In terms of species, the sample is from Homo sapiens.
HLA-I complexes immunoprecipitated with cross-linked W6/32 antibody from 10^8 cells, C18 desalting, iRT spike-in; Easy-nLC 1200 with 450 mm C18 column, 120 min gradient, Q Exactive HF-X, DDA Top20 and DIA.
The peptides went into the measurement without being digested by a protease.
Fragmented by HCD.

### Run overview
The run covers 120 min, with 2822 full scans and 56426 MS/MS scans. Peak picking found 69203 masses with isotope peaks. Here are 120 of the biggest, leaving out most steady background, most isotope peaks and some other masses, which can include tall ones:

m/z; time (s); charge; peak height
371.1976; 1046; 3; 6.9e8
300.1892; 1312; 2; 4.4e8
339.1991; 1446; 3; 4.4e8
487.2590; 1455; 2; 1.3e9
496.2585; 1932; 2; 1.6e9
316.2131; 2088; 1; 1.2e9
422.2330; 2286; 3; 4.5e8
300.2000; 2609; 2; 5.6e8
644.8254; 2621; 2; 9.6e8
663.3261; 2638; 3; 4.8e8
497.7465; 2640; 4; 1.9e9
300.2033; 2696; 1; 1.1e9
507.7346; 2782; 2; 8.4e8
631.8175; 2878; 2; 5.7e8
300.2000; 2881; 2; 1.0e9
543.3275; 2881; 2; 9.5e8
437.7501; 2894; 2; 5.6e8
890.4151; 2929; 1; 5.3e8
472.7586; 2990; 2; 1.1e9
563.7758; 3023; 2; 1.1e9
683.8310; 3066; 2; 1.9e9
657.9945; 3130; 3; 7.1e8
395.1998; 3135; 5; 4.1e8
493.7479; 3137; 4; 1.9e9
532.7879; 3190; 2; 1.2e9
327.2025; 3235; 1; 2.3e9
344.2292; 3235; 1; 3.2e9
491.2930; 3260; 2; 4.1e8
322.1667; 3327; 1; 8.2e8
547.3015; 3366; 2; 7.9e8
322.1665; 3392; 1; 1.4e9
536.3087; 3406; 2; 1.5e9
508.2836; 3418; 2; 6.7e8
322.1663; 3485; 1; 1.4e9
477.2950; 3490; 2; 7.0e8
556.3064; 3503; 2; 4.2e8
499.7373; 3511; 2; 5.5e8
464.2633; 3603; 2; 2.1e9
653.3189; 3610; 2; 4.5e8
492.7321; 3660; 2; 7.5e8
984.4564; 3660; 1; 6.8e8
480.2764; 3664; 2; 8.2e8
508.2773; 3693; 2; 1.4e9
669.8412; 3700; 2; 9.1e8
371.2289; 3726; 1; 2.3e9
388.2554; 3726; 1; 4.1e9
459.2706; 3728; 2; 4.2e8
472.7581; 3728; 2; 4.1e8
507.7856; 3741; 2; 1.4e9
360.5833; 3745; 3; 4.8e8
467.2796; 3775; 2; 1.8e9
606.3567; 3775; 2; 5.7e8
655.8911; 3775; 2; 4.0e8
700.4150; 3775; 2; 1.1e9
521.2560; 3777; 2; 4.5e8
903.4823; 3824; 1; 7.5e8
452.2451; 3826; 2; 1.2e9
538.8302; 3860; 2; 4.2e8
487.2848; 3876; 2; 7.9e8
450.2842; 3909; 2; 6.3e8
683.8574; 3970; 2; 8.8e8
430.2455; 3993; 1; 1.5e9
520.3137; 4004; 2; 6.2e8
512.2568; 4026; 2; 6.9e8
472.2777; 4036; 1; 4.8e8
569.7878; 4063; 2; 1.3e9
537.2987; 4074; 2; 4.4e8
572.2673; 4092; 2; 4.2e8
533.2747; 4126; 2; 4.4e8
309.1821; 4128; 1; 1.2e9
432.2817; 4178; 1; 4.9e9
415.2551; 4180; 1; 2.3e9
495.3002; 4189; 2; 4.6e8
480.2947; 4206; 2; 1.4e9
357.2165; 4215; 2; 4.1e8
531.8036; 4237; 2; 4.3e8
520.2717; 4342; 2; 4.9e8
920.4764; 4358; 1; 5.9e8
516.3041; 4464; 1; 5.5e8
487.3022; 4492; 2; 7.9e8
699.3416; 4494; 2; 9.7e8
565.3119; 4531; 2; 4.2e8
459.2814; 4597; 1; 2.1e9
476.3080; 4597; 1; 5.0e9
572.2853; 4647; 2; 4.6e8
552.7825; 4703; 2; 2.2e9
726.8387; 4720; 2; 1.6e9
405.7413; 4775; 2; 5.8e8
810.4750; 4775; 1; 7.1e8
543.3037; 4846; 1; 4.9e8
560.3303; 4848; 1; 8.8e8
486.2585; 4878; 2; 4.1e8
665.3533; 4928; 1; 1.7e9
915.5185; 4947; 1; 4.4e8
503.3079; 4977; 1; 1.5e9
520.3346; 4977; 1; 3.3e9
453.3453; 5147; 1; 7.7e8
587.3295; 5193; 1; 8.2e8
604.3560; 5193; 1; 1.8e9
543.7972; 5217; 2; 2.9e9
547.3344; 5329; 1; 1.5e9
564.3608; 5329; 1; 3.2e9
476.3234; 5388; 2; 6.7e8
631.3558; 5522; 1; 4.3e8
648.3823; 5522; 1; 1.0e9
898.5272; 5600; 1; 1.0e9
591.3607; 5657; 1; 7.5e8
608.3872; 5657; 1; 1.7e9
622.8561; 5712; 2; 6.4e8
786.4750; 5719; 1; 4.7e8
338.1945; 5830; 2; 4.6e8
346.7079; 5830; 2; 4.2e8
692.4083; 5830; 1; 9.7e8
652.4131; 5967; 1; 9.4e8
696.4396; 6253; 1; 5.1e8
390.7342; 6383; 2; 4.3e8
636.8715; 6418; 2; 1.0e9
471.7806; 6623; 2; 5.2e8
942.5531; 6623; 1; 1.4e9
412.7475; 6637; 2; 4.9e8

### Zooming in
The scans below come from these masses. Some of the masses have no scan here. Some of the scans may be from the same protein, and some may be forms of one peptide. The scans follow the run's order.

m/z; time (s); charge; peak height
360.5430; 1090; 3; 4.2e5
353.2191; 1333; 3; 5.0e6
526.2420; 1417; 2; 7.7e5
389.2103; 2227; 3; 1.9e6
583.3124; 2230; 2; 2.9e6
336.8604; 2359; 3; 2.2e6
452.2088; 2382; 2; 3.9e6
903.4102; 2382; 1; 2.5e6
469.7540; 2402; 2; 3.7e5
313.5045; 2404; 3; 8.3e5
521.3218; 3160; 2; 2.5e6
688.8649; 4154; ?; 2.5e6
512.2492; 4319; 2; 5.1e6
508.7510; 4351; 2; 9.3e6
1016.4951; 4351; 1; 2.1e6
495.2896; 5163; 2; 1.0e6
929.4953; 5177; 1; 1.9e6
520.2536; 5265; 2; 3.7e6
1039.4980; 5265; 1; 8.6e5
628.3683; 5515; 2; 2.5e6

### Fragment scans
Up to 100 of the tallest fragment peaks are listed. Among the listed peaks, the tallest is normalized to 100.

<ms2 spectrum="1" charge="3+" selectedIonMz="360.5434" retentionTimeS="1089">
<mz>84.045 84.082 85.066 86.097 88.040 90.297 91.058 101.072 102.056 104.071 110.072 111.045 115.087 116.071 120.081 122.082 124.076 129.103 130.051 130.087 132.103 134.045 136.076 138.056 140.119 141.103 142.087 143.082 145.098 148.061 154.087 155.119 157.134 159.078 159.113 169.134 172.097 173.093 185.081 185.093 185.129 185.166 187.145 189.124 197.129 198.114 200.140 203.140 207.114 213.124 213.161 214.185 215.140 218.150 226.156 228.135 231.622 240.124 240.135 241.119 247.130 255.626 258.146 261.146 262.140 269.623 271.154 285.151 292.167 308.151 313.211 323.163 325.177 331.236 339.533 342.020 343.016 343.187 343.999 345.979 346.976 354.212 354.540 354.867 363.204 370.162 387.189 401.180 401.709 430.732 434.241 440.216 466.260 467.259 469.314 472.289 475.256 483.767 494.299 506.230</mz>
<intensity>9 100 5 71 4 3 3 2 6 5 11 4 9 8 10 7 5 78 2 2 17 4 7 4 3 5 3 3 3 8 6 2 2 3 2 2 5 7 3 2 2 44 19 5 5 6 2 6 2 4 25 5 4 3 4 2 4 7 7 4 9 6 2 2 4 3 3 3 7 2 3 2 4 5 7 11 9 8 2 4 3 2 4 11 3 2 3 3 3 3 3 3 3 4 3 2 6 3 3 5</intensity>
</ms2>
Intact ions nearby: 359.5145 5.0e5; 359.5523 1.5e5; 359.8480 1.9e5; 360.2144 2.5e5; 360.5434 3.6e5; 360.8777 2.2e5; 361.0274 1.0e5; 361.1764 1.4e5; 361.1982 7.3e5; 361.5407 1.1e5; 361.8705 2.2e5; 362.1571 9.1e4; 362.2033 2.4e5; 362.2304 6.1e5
Peak assignments:
84.045 immonium E-H2O
84.082 immonium K-NH3
86.097 immonium L/I
102.056 immonium E
132.103 y1+
136.076 immonium Y
185.093 b3-H2O++
185.129 y2-H2O+
203.140 y2+
240.135 b2-H2O+
241.119 b2-NH3+
258.146 b2+
285.151 b5-NH3++
331.236 y3+
354.540 prec-H2O+++
354.867 prec-NH3+++
363.204 int(KAY)
370.162 b3-NH3+
387.189 b3+
430.732 b7-NH3++
434.241 int(AYKA)
467.259 y8-H2O++
494.299 y4+
Putative IDs: {"KEEKAYKAL": "very strong, 99%"}

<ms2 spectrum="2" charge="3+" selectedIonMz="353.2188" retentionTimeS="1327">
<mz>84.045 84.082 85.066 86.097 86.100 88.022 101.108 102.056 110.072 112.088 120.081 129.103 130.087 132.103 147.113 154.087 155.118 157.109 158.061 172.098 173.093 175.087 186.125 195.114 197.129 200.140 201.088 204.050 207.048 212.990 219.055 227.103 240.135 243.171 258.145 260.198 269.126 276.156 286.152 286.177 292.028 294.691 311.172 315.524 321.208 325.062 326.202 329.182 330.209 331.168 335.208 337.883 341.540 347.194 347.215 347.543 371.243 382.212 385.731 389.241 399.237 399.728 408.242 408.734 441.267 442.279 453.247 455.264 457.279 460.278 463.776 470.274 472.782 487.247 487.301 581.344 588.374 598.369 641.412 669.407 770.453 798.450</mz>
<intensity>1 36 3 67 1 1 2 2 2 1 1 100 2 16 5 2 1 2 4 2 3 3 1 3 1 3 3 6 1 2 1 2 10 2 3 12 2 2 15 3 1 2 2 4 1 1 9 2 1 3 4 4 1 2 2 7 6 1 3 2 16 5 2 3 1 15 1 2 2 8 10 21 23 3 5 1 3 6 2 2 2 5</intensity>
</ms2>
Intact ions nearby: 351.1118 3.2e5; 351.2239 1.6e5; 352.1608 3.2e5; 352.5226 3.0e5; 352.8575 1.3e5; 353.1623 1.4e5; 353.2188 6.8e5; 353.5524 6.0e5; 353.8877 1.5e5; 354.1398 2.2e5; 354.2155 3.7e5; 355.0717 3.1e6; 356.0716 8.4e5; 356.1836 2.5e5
Peak assignments:
84.045 immonium E-H2O
84.082 immonium K-NH3
86.097 immonium L/I
101.108 immonium K
102.056 immonium E
112.088 immonium R-NH3
132.103 y1+
173.093 int(AE-CO)
200.140 int(AK)
201.088 int(AE)
240.135 int(EK-H2O)
243.171 y2-NH3+
258.145 int(EK)
260.198 y2+
269.126 b2-NH3+
286.152 b2+
286.177 y5-NH3++
294.691 y5++
311.172 int(KAE-H2O)
326.202 b6-H2O++
329.182 int(KAE)
330.209 y6++
335.208 b6++
347.215 prec-H2O+++
347.543 prec-NH3+++
371.243 a3+
382.212 b3-NH3+
389.241 y3+
399.237 b3+
399.728 b7++
442.279 a4+
453.247 b4-NH3+
455.264 b8-NH3++
457.279 int(KAEK)
460.278 y4+
463.776 b8++
470.274 b4+
581.344 b5-NH3+
588.374 y5+
598.369 b5+
641.412 a6+
669.407 b6+
770.453 a7+
798.450 b7+
Putative IDs: {"RELAKAEKL": "very strong, 99%"}

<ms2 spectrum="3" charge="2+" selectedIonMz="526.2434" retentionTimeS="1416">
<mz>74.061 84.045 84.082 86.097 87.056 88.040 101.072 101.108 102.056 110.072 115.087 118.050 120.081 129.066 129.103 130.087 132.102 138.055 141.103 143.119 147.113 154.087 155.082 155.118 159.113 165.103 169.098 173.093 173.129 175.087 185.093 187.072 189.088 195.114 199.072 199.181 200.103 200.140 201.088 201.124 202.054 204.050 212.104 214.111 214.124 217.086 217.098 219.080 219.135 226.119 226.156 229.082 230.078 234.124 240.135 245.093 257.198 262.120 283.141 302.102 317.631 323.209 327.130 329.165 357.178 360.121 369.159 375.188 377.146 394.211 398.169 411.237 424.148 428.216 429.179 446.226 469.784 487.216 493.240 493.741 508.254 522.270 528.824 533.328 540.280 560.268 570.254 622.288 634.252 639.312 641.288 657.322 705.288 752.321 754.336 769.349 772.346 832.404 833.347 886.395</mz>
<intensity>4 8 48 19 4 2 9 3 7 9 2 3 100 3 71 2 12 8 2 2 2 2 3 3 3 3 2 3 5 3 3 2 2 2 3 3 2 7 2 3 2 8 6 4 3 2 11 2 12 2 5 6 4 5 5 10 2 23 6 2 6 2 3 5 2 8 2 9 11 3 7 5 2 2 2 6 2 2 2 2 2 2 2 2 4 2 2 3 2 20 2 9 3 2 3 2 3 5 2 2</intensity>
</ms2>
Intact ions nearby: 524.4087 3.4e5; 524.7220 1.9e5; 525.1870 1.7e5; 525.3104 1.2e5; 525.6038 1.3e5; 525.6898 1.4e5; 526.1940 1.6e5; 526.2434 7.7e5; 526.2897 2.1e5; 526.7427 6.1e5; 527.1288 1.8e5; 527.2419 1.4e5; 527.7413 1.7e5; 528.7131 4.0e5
Peak assignments:
84.045 immonium E-H2O
84.082 immonium K-NH3
86.097 immonium L/I
87.056 immonium N
88.040 immonium D
101.072 immonium Q
101.108 a1+
102.056 immonium E
132.102 y1+
201.124 y2-H2O+
219.135 y2+
240.135 b2-H2O+
317.631 b5++
487.216 b4+
570.254 b5-CH4SO+
634.252 b5+
641.288 b6-CH4SO+
705.288 b6+
769.349 b7-CH4SO+
833.347 b7+
Putative IDs: {"KENDM[Oxidation]AQSL": "strong, 90%"}

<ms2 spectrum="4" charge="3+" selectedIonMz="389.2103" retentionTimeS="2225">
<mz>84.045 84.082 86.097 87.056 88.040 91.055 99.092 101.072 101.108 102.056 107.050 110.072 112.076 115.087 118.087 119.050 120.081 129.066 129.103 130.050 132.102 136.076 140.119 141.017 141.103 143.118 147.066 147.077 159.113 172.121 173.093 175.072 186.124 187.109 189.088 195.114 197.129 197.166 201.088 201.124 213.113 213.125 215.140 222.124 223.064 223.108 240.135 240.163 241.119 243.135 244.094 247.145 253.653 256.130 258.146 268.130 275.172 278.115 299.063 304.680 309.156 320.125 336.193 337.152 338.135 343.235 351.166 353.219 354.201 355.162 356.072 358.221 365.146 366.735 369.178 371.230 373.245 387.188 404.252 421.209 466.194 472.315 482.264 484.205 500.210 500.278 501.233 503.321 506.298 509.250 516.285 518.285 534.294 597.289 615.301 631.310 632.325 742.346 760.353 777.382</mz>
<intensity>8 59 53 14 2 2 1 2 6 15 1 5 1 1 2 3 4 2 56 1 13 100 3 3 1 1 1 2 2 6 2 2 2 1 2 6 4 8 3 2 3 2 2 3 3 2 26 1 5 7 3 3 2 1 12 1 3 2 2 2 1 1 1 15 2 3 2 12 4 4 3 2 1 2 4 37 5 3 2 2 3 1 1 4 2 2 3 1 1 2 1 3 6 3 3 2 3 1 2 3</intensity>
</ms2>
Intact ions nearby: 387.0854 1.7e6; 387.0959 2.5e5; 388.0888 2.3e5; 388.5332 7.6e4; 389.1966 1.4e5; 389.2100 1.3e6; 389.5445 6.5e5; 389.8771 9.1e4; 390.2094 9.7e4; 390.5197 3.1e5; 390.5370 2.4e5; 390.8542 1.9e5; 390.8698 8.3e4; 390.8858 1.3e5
Peak assignments:
84.045 immonium E-H2O
84.082 immonium K-NH3
86.097 immonium L/I
87.056 immonium N
101.108 a1+
102.056 immonium E
132.102 y1+
136.076 immonium Y
240.135 b2-H2O+
241.119 b2-NH3+
243.135 y2-H2O+
244.094 int(NE)
258.146 b2+
278.115 int(YN)
343.235 a3+
353.219 b3-H2O+
354.201 b3-NH3+
369.178 int(EKE-H2O)
371.230 b3+
387.188 int(EKE)
500.278 y4-H2O+
501.233 int(NEKE)
506.298 a4+
509.250 b8-NH3++
516.285 b4-H2O+
518.285 y4+
534.294 b4+
615.301 y5-NH3+
631.310 b5-NH3+
632.325 y5+
760.353 b6-NH3+
777.382 b6+
Putative IDs: {"KEIYNEKEL": "very strong, 99%"}

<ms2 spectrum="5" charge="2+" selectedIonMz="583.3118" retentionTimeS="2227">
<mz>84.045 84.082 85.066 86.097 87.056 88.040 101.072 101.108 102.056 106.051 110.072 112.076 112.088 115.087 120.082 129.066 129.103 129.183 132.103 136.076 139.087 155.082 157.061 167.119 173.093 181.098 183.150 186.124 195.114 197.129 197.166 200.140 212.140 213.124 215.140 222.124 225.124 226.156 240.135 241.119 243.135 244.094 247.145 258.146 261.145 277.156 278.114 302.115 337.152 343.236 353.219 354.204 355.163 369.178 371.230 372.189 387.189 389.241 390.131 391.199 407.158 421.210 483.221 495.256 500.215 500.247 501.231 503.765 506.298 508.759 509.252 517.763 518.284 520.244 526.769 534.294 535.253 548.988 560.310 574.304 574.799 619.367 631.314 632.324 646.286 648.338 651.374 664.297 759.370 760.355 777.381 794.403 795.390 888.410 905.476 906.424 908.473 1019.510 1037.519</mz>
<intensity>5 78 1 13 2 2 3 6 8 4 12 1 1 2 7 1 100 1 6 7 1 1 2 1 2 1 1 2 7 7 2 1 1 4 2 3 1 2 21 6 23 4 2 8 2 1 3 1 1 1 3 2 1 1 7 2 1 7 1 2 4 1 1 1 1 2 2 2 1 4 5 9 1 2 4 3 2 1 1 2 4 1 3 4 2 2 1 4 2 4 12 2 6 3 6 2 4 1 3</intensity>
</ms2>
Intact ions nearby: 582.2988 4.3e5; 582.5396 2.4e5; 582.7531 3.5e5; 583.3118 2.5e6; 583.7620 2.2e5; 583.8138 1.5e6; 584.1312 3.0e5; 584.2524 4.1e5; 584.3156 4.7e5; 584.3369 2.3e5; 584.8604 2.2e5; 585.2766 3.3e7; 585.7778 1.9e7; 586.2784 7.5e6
Same neutral mass as scan 4, in a different charge state and at about the same time. Shared peaks include that scan's b2+, b3+, b4+, b6+, y1+, y4+ and y5+.
Peak assignments:
84.045 immonium E-H2O
84.082 immonium K-NH3
86.097 immonium L/I
87.056 immonium N
101.108 a1+
102.056 immonium E
132.103 y1+
136.076 immonium Y
240.135 b2-H2O+
241.119 b2-NH3+
243.135 y2-H2O+
258.146 b2+
261.145 y2+
343.236 a3+
353.219 b3-H2O+
354.204 b3-NH3+
369.178 int(EKE-H2O)
371.230 b3+
372.189 int(NEK)
387.189 int(EKE)
389.241 y3+
391.199 int(IYN)
407.158 int(YNE)
501.231 int(NEKE)
506.298 a4+
508.759 b8-H2O++
509.252 b8-NH3++
517.763 b8++
518.284 y4+
520.244 int(EIYN)
534.294 b4+
535.253 int(YNEK)
574.304 prec-H2O++
574.799 prec-NH3++
631.314 b5-NH3+
632.324 y5+
648.338 b5+
759.370 b6-H2O+
760.355 b6-NH3+
777.381 b6+
795.390 y6+
905.476 b7+
908.473 y7+
1019.510 y8-H2O+
1037.519 y8+
Putative IDs: {"KEIYNEKEL": "very strong, 99%"}

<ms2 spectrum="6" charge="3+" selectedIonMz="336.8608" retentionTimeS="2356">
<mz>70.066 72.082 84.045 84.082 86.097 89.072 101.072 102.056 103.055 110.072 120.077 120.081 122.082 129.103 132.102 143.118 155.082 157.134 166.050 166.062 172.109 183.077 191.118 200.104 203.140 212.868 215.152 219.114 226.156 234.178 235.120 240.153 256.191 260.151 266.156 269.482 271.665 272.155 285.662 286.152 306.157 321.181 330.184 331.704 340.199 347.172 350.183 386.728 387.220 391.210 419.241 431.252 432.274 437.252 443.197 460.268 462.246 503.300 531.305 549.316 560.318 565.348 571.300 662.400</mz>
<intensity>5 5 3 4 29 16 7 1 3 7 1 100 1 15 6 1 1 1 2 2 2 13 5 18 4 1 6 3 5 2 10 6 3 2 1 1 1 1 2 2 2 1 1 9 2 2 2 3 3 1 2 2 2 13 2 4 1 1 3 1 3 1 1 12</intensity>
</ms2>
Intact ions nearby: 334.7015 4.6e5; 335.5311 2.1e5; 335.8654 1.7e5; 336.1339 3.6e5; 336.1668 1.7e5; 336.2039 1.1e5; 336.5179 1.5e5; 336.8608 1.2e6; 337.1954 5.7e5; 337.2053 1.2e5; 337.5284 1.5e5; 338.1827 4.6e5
Peak assignments:
70.066 immonium P
84.045 immonium Q-NH3
84.082 immonium K-NH3
86.097 immonium L/I
101.072 immonium Q
110.072 immonium H
120.081 immonium F
132.102 y1+
172.109 int(AQ-CO)
191.118 a2+
200.104 int(AQ)
203.140 y2+
219.114 b2+
226.156 int(PK)
235.120 int(PH)
306.157 int(PHA)
331.704 y6++
340.199 y3+
347.172 b3+
387.220 y7-NH3++
419.241 y4-H2O+
431.252 y8++
437.252 y4+
460.268 int(PKPH)
531.305 int(PKPHA)
565.348 y5+
662.400 y6+
Putative IDs: {"FAQPKPHAL": "very strong, 99%"}

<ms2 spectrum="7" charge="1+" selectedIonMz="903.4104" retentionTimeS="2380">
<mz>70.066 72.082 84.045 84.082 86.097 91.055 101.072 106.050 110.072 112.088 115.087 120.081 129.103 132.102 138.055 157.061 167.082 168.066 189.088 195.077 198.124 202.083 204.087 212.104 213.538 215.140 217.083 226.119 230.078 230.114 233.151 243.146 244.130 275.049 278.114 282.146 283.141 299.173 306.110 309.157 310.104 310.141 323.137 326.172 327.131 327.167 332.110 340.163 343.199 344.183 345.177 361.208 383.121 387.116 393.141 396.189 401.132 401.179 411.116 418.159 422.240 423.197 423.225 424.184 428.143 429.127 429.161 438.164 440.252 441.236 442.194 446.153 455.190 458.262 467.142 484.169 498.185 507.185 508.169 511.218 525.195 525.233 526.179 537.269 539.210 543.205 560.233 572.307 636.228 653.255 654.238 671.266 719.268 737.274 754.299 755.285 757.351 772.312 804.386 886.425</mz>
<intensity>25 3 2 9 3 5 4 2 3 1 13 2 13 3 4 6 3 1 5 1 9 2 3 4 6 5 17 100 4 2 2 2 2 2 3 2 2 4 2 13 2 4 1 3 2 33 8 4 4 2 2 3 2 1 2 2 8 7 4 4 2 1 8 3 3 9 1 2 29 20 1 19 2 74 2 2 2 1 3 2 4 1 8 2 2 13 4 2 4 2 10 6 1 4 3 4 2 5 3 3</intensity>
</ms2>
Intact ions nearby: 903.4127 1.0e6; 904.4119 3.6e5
Peak assignments:
70.066 immonium P
84.045 immonium E-H2O
86.097 immonium L/I
101.072 immonium Q
132.102 y1+
189.088 a2+
198.124 int(PQ-CO)
202.083 int(DN-CO)
212.104 int(NP)
215.140 y2-H2O+
217.083 b2+
226.119 int(PQ)
230.078 int(DN)
230.114 int(QT)
233.151 y2+
309.157 int(PQT-H2O)
327.131 int(DNP)
327.167 int(PQT)
332.110 b3+
340.163 int(NPQ)
343.199 y3-H2O+
361.208 y3+
418.159 a4+
428.143 b4-H2O+
429.127 b4-NH3+
440.252 y4-H2O+
441.236 y4-NH3+
446.153 b4+
455.190 int(DNPQ)
458.262 y4+
525.195 b5-H2O+
526.179 b5-NH3+
543.205 b5+
572.307 y5+
653.255 b6-H2O+
654.238 b6-NH3+
671.266 b6+
754.299 b7-H2O+
755.285 b7-NH3+
772.312 b7+
Putative IDs: {"SEDNPQTL": "very strong, 99%"}

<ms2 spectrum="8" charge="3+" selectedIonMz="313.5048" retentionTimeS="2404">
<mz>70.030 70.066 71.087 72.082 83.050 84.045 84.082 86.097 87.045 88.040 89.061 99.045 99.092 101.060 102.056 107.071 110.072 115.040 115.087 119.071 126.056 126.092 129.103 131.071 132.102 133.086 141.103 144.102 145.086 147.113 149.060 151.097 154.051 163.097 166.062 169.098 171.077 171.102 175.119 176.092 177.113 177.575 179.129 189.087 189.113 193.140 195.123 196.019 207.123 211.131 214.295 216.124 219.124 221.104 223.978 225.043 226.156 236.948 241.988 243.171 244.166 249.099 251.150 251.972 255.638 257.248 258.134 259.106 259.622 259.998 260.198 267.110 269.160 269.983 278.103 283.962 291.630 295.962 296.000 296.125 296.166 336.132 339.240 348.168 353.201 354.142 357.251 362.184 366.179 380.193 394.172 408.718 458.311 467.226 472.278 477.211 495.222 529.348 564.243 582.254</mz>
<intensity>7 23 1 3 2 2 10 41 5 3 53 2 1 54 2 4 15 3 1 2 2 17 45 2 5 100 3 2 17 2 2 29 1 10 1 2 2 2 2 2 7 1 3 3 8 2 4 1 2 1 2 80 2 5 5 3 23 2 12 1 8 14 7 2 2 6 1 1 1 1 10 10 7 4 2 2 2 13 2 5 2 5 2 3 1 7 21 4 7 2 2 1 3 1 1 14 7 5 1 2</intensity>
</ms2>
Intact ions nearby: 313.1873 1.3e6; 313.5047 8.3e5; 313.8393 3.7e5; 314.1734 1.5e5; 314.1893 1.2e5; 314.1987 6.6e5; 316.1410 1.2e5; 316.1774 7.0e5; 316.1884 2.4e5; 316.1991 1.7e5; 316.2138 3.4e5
Peak assignments:
70.066 immonium P
84.045 immonium E-H2O
84.082 immonium K-NH3
86.097 immonium L/I
88.040 immonium D
102.056 immonium E
110.072 immonium H
132.102 y1+
177.575 b3++
179.129 y3++
189.087 a2+
243.171 y2-NH3+
260.198 y2+
291.630 b5++
336.132 b3-H2O+
339.240 y3-H2O+
353.201 y6-NH3++
354.142 b3+
357.251 y3+
467.226 b4+
472.278 y4+
564.243 b5-H2O+
582.254 b5+
Putative IDs: {"SEHLDPKL": "very strong, 99%"}

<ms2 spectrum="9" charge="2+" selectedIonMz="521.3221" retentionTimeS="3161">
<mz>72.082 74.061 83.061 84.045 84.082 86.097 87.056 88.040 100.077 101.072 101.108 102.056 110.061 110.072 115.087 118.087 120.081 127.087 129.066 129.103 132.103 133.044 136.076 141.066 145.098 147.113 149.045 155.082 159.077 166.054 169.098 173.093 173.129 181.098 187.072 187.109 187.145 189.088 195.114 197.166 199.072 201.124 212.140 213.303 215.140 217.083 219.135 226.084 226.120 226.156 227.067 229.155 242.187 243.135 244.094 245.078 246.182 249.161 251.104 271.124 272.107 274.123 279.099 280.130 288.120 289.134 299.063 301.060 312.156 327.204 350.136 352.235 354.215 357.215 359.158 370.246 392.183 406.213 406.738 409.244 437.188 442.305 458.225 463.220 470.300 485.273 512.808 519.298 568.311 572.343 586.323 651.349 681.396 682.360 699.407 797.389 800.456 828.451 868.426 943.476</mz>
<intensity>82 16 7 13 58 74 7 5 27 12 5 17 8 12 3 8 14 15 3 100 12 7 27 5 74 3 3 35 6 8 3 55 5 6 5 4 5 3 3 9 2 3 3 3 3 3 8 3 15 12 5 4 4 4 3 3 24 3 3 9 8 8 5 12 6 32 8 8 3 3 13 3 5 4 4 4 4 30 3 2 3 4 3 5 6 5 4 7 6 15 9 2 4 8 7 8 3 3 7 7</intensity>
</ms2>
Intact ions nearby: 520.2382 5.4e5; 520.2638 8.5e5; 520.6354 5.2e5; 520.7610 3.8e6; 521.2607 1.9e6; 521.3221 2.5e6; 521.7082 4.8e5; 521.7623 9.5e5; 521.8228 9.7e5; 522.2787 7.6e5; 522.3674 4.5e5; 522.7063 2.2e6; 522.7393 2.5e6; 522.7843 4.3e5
Peak assignments:
84.045 immonium Q-NH3
84.082 immonium K-NH3
86.097 immonium L/I
88.040 immonium D
101.072 immonium Q
101.108 a1+
132.103 y1+
201.124 y2-H2O+
219.135 y2+
242.187 b2+
357.215 b3+
442.305 a4+
470.300 b4+
512.808 prec-NH3++
572.343 y5+
800.456 y7+
Putative IDs: {"KLDIPKQSI": "strong, 90%"}

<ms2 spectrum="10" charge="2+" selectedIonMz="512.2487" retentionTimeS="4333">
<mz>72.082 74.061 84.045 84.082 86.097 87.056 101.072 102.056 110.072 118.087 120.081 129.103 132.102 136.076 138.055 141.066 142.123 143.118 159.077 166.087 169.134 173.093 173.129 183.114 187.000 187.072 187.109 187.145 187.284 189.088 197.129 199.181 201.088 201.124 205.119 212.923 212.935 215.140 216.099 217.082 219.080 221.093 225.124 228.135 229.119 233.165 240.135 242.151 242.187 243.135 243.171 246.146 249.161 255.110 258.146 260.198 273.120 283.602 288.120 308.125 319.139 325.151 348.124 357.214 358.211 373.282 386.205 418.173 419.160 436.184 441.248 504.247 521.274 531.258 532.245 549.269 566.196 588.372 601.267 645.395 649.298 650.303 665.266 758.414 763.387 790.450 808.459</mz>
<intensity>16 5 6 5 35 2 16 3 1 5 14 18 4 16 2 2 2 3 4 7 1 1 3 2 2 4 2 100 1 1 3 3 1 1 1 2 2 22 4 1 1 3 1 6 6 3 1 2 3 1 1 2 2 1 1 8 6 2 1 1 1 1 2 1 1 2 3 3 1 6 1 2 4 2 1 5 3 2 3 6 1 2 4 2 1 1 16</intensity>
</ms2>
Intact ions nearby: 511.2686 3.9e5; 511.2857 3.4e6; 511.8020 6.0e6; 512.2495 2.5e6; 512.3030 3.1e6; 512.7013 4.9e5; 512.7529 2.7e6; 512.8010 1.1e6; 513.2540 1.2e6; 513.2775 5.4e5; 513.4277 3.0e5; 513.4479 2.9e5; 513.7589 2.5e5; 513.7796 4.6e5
Peak assignments: none made
Putative IDs: unassigned

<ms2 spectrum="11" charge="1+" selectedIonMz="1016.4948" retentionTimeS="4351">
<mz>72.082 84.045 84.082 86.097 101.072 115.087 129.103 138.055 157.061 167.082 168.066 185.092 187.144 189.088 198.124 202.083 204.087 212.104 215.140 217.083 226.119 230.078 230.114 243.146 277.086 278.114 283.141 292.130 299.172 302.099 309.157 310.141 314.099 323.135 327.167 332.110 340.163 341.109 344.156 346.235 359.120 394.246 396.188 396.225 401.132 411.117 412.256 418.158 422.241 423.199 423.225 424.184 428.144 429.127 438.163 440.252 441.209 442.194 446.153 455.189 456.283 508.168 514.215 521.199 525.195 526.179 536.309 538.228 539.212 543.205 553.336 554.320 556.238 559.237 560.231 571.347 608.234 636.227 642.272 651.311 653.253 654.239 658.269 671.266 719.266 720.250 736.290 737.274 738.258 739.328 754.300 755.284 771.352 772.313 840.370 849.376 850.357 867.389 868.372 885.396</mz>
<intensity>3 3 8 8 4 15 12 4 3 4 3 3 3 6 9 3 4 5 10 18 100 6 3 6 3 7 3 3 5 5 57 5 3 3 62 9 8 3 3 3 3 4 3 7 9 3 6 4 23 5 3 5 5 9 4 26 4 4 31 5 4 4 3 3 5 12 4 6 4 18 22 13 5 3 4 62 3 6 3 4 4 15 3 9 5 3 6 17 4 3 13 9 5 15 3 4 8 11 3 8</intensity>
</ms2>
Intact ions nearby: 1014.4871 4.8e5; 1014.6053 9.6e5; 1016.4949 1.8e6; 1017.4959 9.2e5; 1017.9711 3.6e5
Compared with scan 7, this peptide measures about 113.08 Da heavier. Recurring here: that scan's b2+, b3+, b4+, b5+, b6+ and b7+. Moved by the same mass: that scan's y2+ to 346.235 (y3+ here), y4+ to 571.347 (y5+ here).
Peak assignments:
84.045 immonium E-H2O
86.097 immonium L/I
101.072 immonium Q
189.088 a2+
217.083 b2+
309.157 int(PQT-H2O)
327.167 int(PQT)
332.110 b3+
340.163 int(NPQ)
341.109 int(EDN-H2O)
346.235 y3+
359.120 int(EDN)
418.158 a4+
428.144 b4-H2O+
429.127 b4-NH3+
440.252 int(PQTL)
441.209 int(NPQT)
446.153 b4+
455.189 int(DNPQ)
456.283 y4-H2O+
525.195 b5-H2O+
526.179 b5-NH3+
543.205 b5+
553.336 y5-H2O+
554.320 y5-NH3+
571.347 y5+
653.253 b6-H2O+
654.239 b6-NH3+
671.266 b6+
754.300 b7-H2O+
755.284 b7-NH3+
772.313 b7+
867.389 b8-H2O+
868.372 b8-NH3+
885.396 b8+
Putative IDs: {"SEDNPQTLL": "very strong, 99%"}

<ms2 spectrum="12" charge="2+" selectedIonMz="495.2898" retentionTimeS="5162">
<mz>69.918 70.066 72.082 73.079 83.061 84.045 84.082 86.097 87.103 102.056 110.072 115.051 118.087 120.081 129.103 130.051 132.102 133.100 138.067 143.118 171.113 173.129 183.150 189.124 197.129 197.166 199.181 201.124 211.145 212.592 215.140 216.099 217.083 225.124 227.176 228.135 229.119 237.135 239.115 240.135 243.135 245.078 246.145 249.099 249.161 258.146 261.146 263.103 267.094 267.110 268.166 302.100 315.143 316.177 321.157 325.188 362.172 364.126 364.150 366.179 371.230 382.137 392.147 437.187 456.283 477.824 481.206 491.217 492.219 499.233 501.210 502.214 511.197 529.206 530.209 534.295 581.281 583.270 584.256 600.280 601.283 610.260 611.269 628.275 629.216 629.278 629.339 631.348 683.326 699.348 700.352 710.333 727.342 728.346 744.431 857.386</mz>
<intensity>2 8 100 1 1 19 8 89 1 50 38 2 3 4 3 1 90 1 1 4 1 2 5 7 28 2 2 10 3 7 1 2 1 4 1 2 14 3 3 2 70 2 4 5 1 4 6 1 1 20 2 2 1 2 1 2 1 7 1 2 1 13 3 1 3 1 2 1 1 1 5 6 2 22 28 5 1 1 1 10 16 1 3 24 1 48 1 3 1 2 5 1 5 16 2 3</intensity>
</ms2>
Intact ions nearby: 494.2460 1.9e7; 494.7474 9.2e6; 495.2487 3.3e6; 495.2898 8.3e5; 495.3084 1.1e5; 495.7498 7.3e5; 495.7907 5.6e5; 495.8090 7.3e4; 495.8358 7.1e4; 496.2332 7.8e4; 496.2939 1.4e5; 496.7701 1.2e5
Peak assignments:
70.066 immonium P
84.045 immonium E-H2O
84.082 immonium K-NH3
86.097 immonium L/I
102.056 immonium E
132.102 y1+
171.113 y2-H2O+
189.124 y2+
228.135 y3-H2O+
240.135 b2-H2O+
246.145 y3+
258.146 b2+
268.166 int(PIG)
316.177 b5++
325.188 int(PIGG)
456.283 y5+
534.295 b4+
631.348 b5+
744.431 b6+
Putative IDs: {"KEYLPIGGL": "weak, 55%", "IEKYPLNL": "weak, 45%"}
Further peaks fit a co-eluting peptide: HEDFVVEL, charge 2, m/z 494.25; its peaks: y2+ 261.146, b2+ 267.110, b3+ 382.137, b4+ 529.206, b5+ 628.275, b6+ 727.342

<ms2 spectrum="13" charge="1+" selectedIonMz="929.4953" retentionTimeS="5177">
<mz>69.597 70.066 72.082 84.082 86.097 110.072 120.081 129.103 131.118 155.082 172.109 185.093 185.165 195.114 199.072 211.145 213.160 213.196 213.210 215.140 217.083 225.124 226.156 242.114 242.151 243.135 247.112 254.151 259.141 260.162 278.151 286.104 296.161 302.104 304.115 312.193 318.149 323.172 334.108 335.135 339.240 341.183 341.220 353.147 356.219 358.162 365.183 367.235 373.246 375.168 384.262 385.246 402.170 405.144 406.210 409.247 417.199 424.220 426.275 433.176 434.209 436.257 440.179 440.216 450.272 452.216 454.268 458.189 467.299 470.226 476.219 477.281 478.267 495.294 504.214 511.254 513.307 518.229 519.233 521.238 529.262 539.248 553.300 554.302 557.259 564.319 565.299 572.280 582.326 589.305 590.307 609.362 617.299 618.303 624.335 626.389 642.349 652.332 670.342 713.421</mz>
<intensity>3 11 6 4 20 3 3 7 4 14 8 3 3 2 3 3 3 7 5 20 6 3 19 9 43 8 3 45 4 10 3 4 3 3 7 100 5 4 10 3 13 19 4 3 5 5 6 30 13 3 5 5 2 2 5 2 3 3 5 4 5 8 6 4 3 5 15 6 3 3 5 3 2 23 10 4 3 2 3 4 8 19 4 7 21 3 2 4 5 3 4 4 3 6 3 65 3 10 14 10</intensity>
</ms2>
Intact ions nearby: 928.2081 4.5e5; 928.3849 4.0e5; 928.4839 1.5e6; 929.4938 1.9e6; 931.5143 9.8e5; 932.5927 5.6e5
Peak assignments:
70.066 immonium P
72.082 immonium V
86.097 immonium L/I
217.083 b2+
242.114 int(SPG)
242.151 y2-H2O+
254.151 int(PGV)
260.162 y2+
304.115 b3+
341.183 int(SPGV)
341.220 int(VLQ)
367.235 int(PGVL)
373.246 y3+
440.179 b5-H2O+
458.189 b5+
495.294 int(PGVLQ)
529.262 a6+
539.248 b6-H2O+
557.259 b6+
609.362 y6-NH3+
626.389 y6+
642.349 a7+
652.332 b7-H2O+
670.342 b7+
713.421 y7+
Putative IDs: {"SESPGVLQL": "very strong, 99%"}
Further peaks fit a co-eluting peptide: GEM[Oxidation]VALPPV, charge 1, m/z 928.48; its peaks: y2+ 215.140, y3+ 312.193, b3+ 334.108, b4+ 433.176, b5+ 504.214, b6+ 617.299

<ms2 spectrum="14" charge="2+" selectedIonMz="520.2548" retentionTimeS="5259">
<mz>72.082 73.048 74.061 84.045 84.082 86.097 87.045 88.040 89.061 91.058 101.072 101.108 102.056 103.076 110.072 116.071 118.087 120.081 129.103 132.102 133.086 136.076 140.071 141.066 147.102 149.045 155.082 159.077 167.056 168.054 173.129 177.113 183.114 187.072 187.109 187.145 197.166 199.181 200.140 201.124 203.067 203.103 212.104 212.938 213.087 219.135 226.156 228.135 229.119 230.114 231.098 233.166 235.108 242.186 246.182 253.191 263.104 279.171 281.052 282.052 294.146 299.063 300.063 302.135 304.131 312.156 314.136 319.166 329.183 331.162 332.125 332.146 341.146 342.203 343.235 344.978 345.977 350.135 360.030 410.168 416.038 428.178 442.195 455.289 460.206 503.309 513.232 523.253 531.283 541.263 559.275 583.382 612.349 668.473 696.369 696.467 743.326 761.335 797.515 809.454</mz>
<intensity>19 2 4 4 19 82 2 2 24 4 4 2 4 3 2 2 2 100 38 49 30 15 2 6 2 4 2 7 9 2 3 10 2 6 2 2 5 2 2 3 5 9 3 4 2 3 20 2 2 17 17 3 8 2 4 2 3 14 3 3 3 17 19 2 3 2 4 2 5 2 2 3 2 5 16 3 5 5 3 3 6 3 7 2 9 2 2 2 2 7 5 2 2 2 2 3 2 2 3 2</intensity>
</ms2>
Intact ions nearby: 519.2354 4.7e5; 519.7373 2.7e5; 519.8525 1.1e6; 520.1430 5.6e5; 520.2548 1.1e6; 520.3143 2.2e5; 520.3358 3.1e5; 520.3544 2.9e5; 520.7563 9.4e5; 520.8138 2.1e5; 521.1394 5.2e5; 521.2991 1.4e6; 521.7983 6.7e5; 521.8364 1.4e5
Peak assignments:
72.082 immonium V
74.061 a1+
84.045 immonium E-H2O
86.097 immonium L/I
88.040 immonium D
101.072 immonium Q
102.056 immonium E
120.081 immonium F
132.102 y1+
187.109 int(VS)
200.140 int(QV-CO)
203.067 int(SD)
203.103 a2+
212.104 int(TQ-H2O)
213.087 b2-H2O+
228.135 int(QV)
230.114 int(TQ)
231.098 b2+
235.108 int(DF-CO)
263.104 int(DF)
279.171 y2+
302.135 int(VSD)
314.136 b3-H2O+
329.183 int(TQV)
332.125 int(SDF-H2O)
332.146 b3+
350.135 int(SDF)
442.195 b4-H2O+
460.206 b4+
531.283 a5+
541.263 b5-H2O+
559.275 b5+
743.326 b7-H2O+
761.335 b7+
Putative IDs: {"TETQVSDFL": "very strong, 99%"}
Further peaks fit a co-eluting peptide: KIIDLLPKV, charge 2, m/z 519.85; its peaks: y1+ 118.087, b2+ 242.186, y2+ 246.182, y3+ 343.235, b5+ 583.382, b6+ 696.467, y7+ 797.515

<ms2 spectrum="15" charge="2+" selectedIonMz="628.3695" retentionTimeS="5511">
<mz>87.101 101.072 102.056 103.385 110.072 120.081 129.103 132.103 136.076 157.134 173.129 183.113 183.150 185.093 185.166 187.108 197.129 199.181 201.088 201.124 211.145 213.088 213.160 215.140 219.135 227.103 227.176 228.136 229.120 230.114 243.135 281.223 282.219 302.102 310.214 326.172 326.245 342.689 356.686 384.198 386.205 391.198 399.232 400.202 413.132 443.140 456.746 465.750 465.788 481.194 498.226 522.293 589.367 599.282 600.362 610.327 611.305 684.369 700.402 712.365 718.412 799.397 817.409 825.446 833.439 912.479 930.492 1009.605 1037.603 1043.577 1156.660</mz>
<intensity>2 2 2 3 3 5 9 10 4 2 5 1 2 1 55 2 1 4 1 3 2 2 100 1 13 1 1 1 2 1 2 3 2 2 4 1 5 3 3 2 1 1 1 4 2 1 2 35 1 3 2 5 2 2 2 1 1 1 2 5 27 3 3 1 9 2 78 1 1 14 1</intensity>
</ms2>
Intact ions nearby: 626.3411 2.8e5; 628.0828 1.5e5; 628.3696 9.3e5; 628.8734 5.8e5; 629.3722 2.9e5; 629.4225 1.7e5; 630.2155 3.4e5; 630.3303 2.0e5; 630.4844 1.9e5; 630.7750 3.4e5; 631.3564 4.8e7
Peak assignments:
102.056 immonium E
132.103 y1+
183.150 int(LP-CO)
185.093 int(PD-CO)
185.166 a2+
197.129 int(TI-H2O)
199.181 int(LL-CO)
201.124 y2-H2O+
211.145 int(LP)
213.088 int(PD)
213.160 b2+
215.140 int(TI)
219.135 y2+
227.176 int(LL)
326.172 int(LPD)
326.245 b3+
456.746 y8-H2O++
465.750 y8++
522.293 y9++
589.367 y5+
599.282 int(PDERT)
700.402 y6-H2O+
712.365 int(PDERTI)
718.412 y6+
833.439 y7+
912.479 y8-H2O+
930.492 y8+
1009.605 a9+
1037.603 b9+
1043.577 y9+
1156.660 y10+
Putative IDs: {"VLLPDERTISL": "very strong, 99%"}

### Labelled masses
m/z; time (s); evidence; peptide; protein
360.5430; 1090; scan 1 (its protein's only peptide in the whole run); KEEKAYKAL; LACTB (rests on one peptide)
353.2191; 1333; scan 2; RELAKAEKL; GRAMD1A
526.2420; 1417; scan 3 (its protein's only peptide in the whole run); KENDM[Oxidation]AQSL; NUAK2 (rests on one peptide)
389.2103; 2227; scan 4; KEIYNEKEL; EIF3E
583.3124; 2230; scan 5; KEIYNEKEL; EIF3E
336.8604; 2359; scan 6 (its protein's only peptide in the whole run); FAQPKPHAL; ERICH5 (rests on one peptide)
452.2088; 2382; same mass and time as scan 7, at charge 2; SEDNPQTL; DDX21 (or a close relative)
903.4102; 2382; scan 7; SEDNPQTL; DDX21 (or a close relative)
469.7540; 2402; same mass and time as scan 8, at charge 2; SEHLDPKL; LRWD1
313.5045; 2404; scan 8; SEHLDPKL; LRWD1
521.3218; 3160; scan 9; KLDIPKQSI; ARPC1A
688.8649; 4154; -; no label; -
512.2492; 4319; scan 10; no label; -
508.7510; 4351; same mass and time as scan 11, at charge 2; SEDNPQTLL; DDX21 (or a close relative)
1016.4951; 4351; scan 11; SEDNPQTLL; DDX21 (or a close relative)
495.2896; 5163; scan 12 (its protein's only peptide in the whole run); KEYLPIGGL (uncertain); GOT2, if the peptide is right (rests on one peptide)
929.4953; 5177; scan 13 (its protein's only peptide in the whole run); SESPGVLQL; BLZF1 (rests on one peptide)
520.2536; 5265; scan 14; TETQVSDFL; MIDN
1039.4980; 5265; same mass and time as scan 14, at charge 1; TETQVSDFL; MIDN
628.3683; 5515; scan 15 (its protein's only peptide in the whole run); VLLPDERTISL; CSTF1 (rests on one peptide)

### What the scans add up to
- Scans 7 and 11: 2 peptides of Nucleolar RNA helicase 2 (DDX21, Q9NR30). These scans cover residues 365-373 of its 783 residues. Each could also come from a close relative.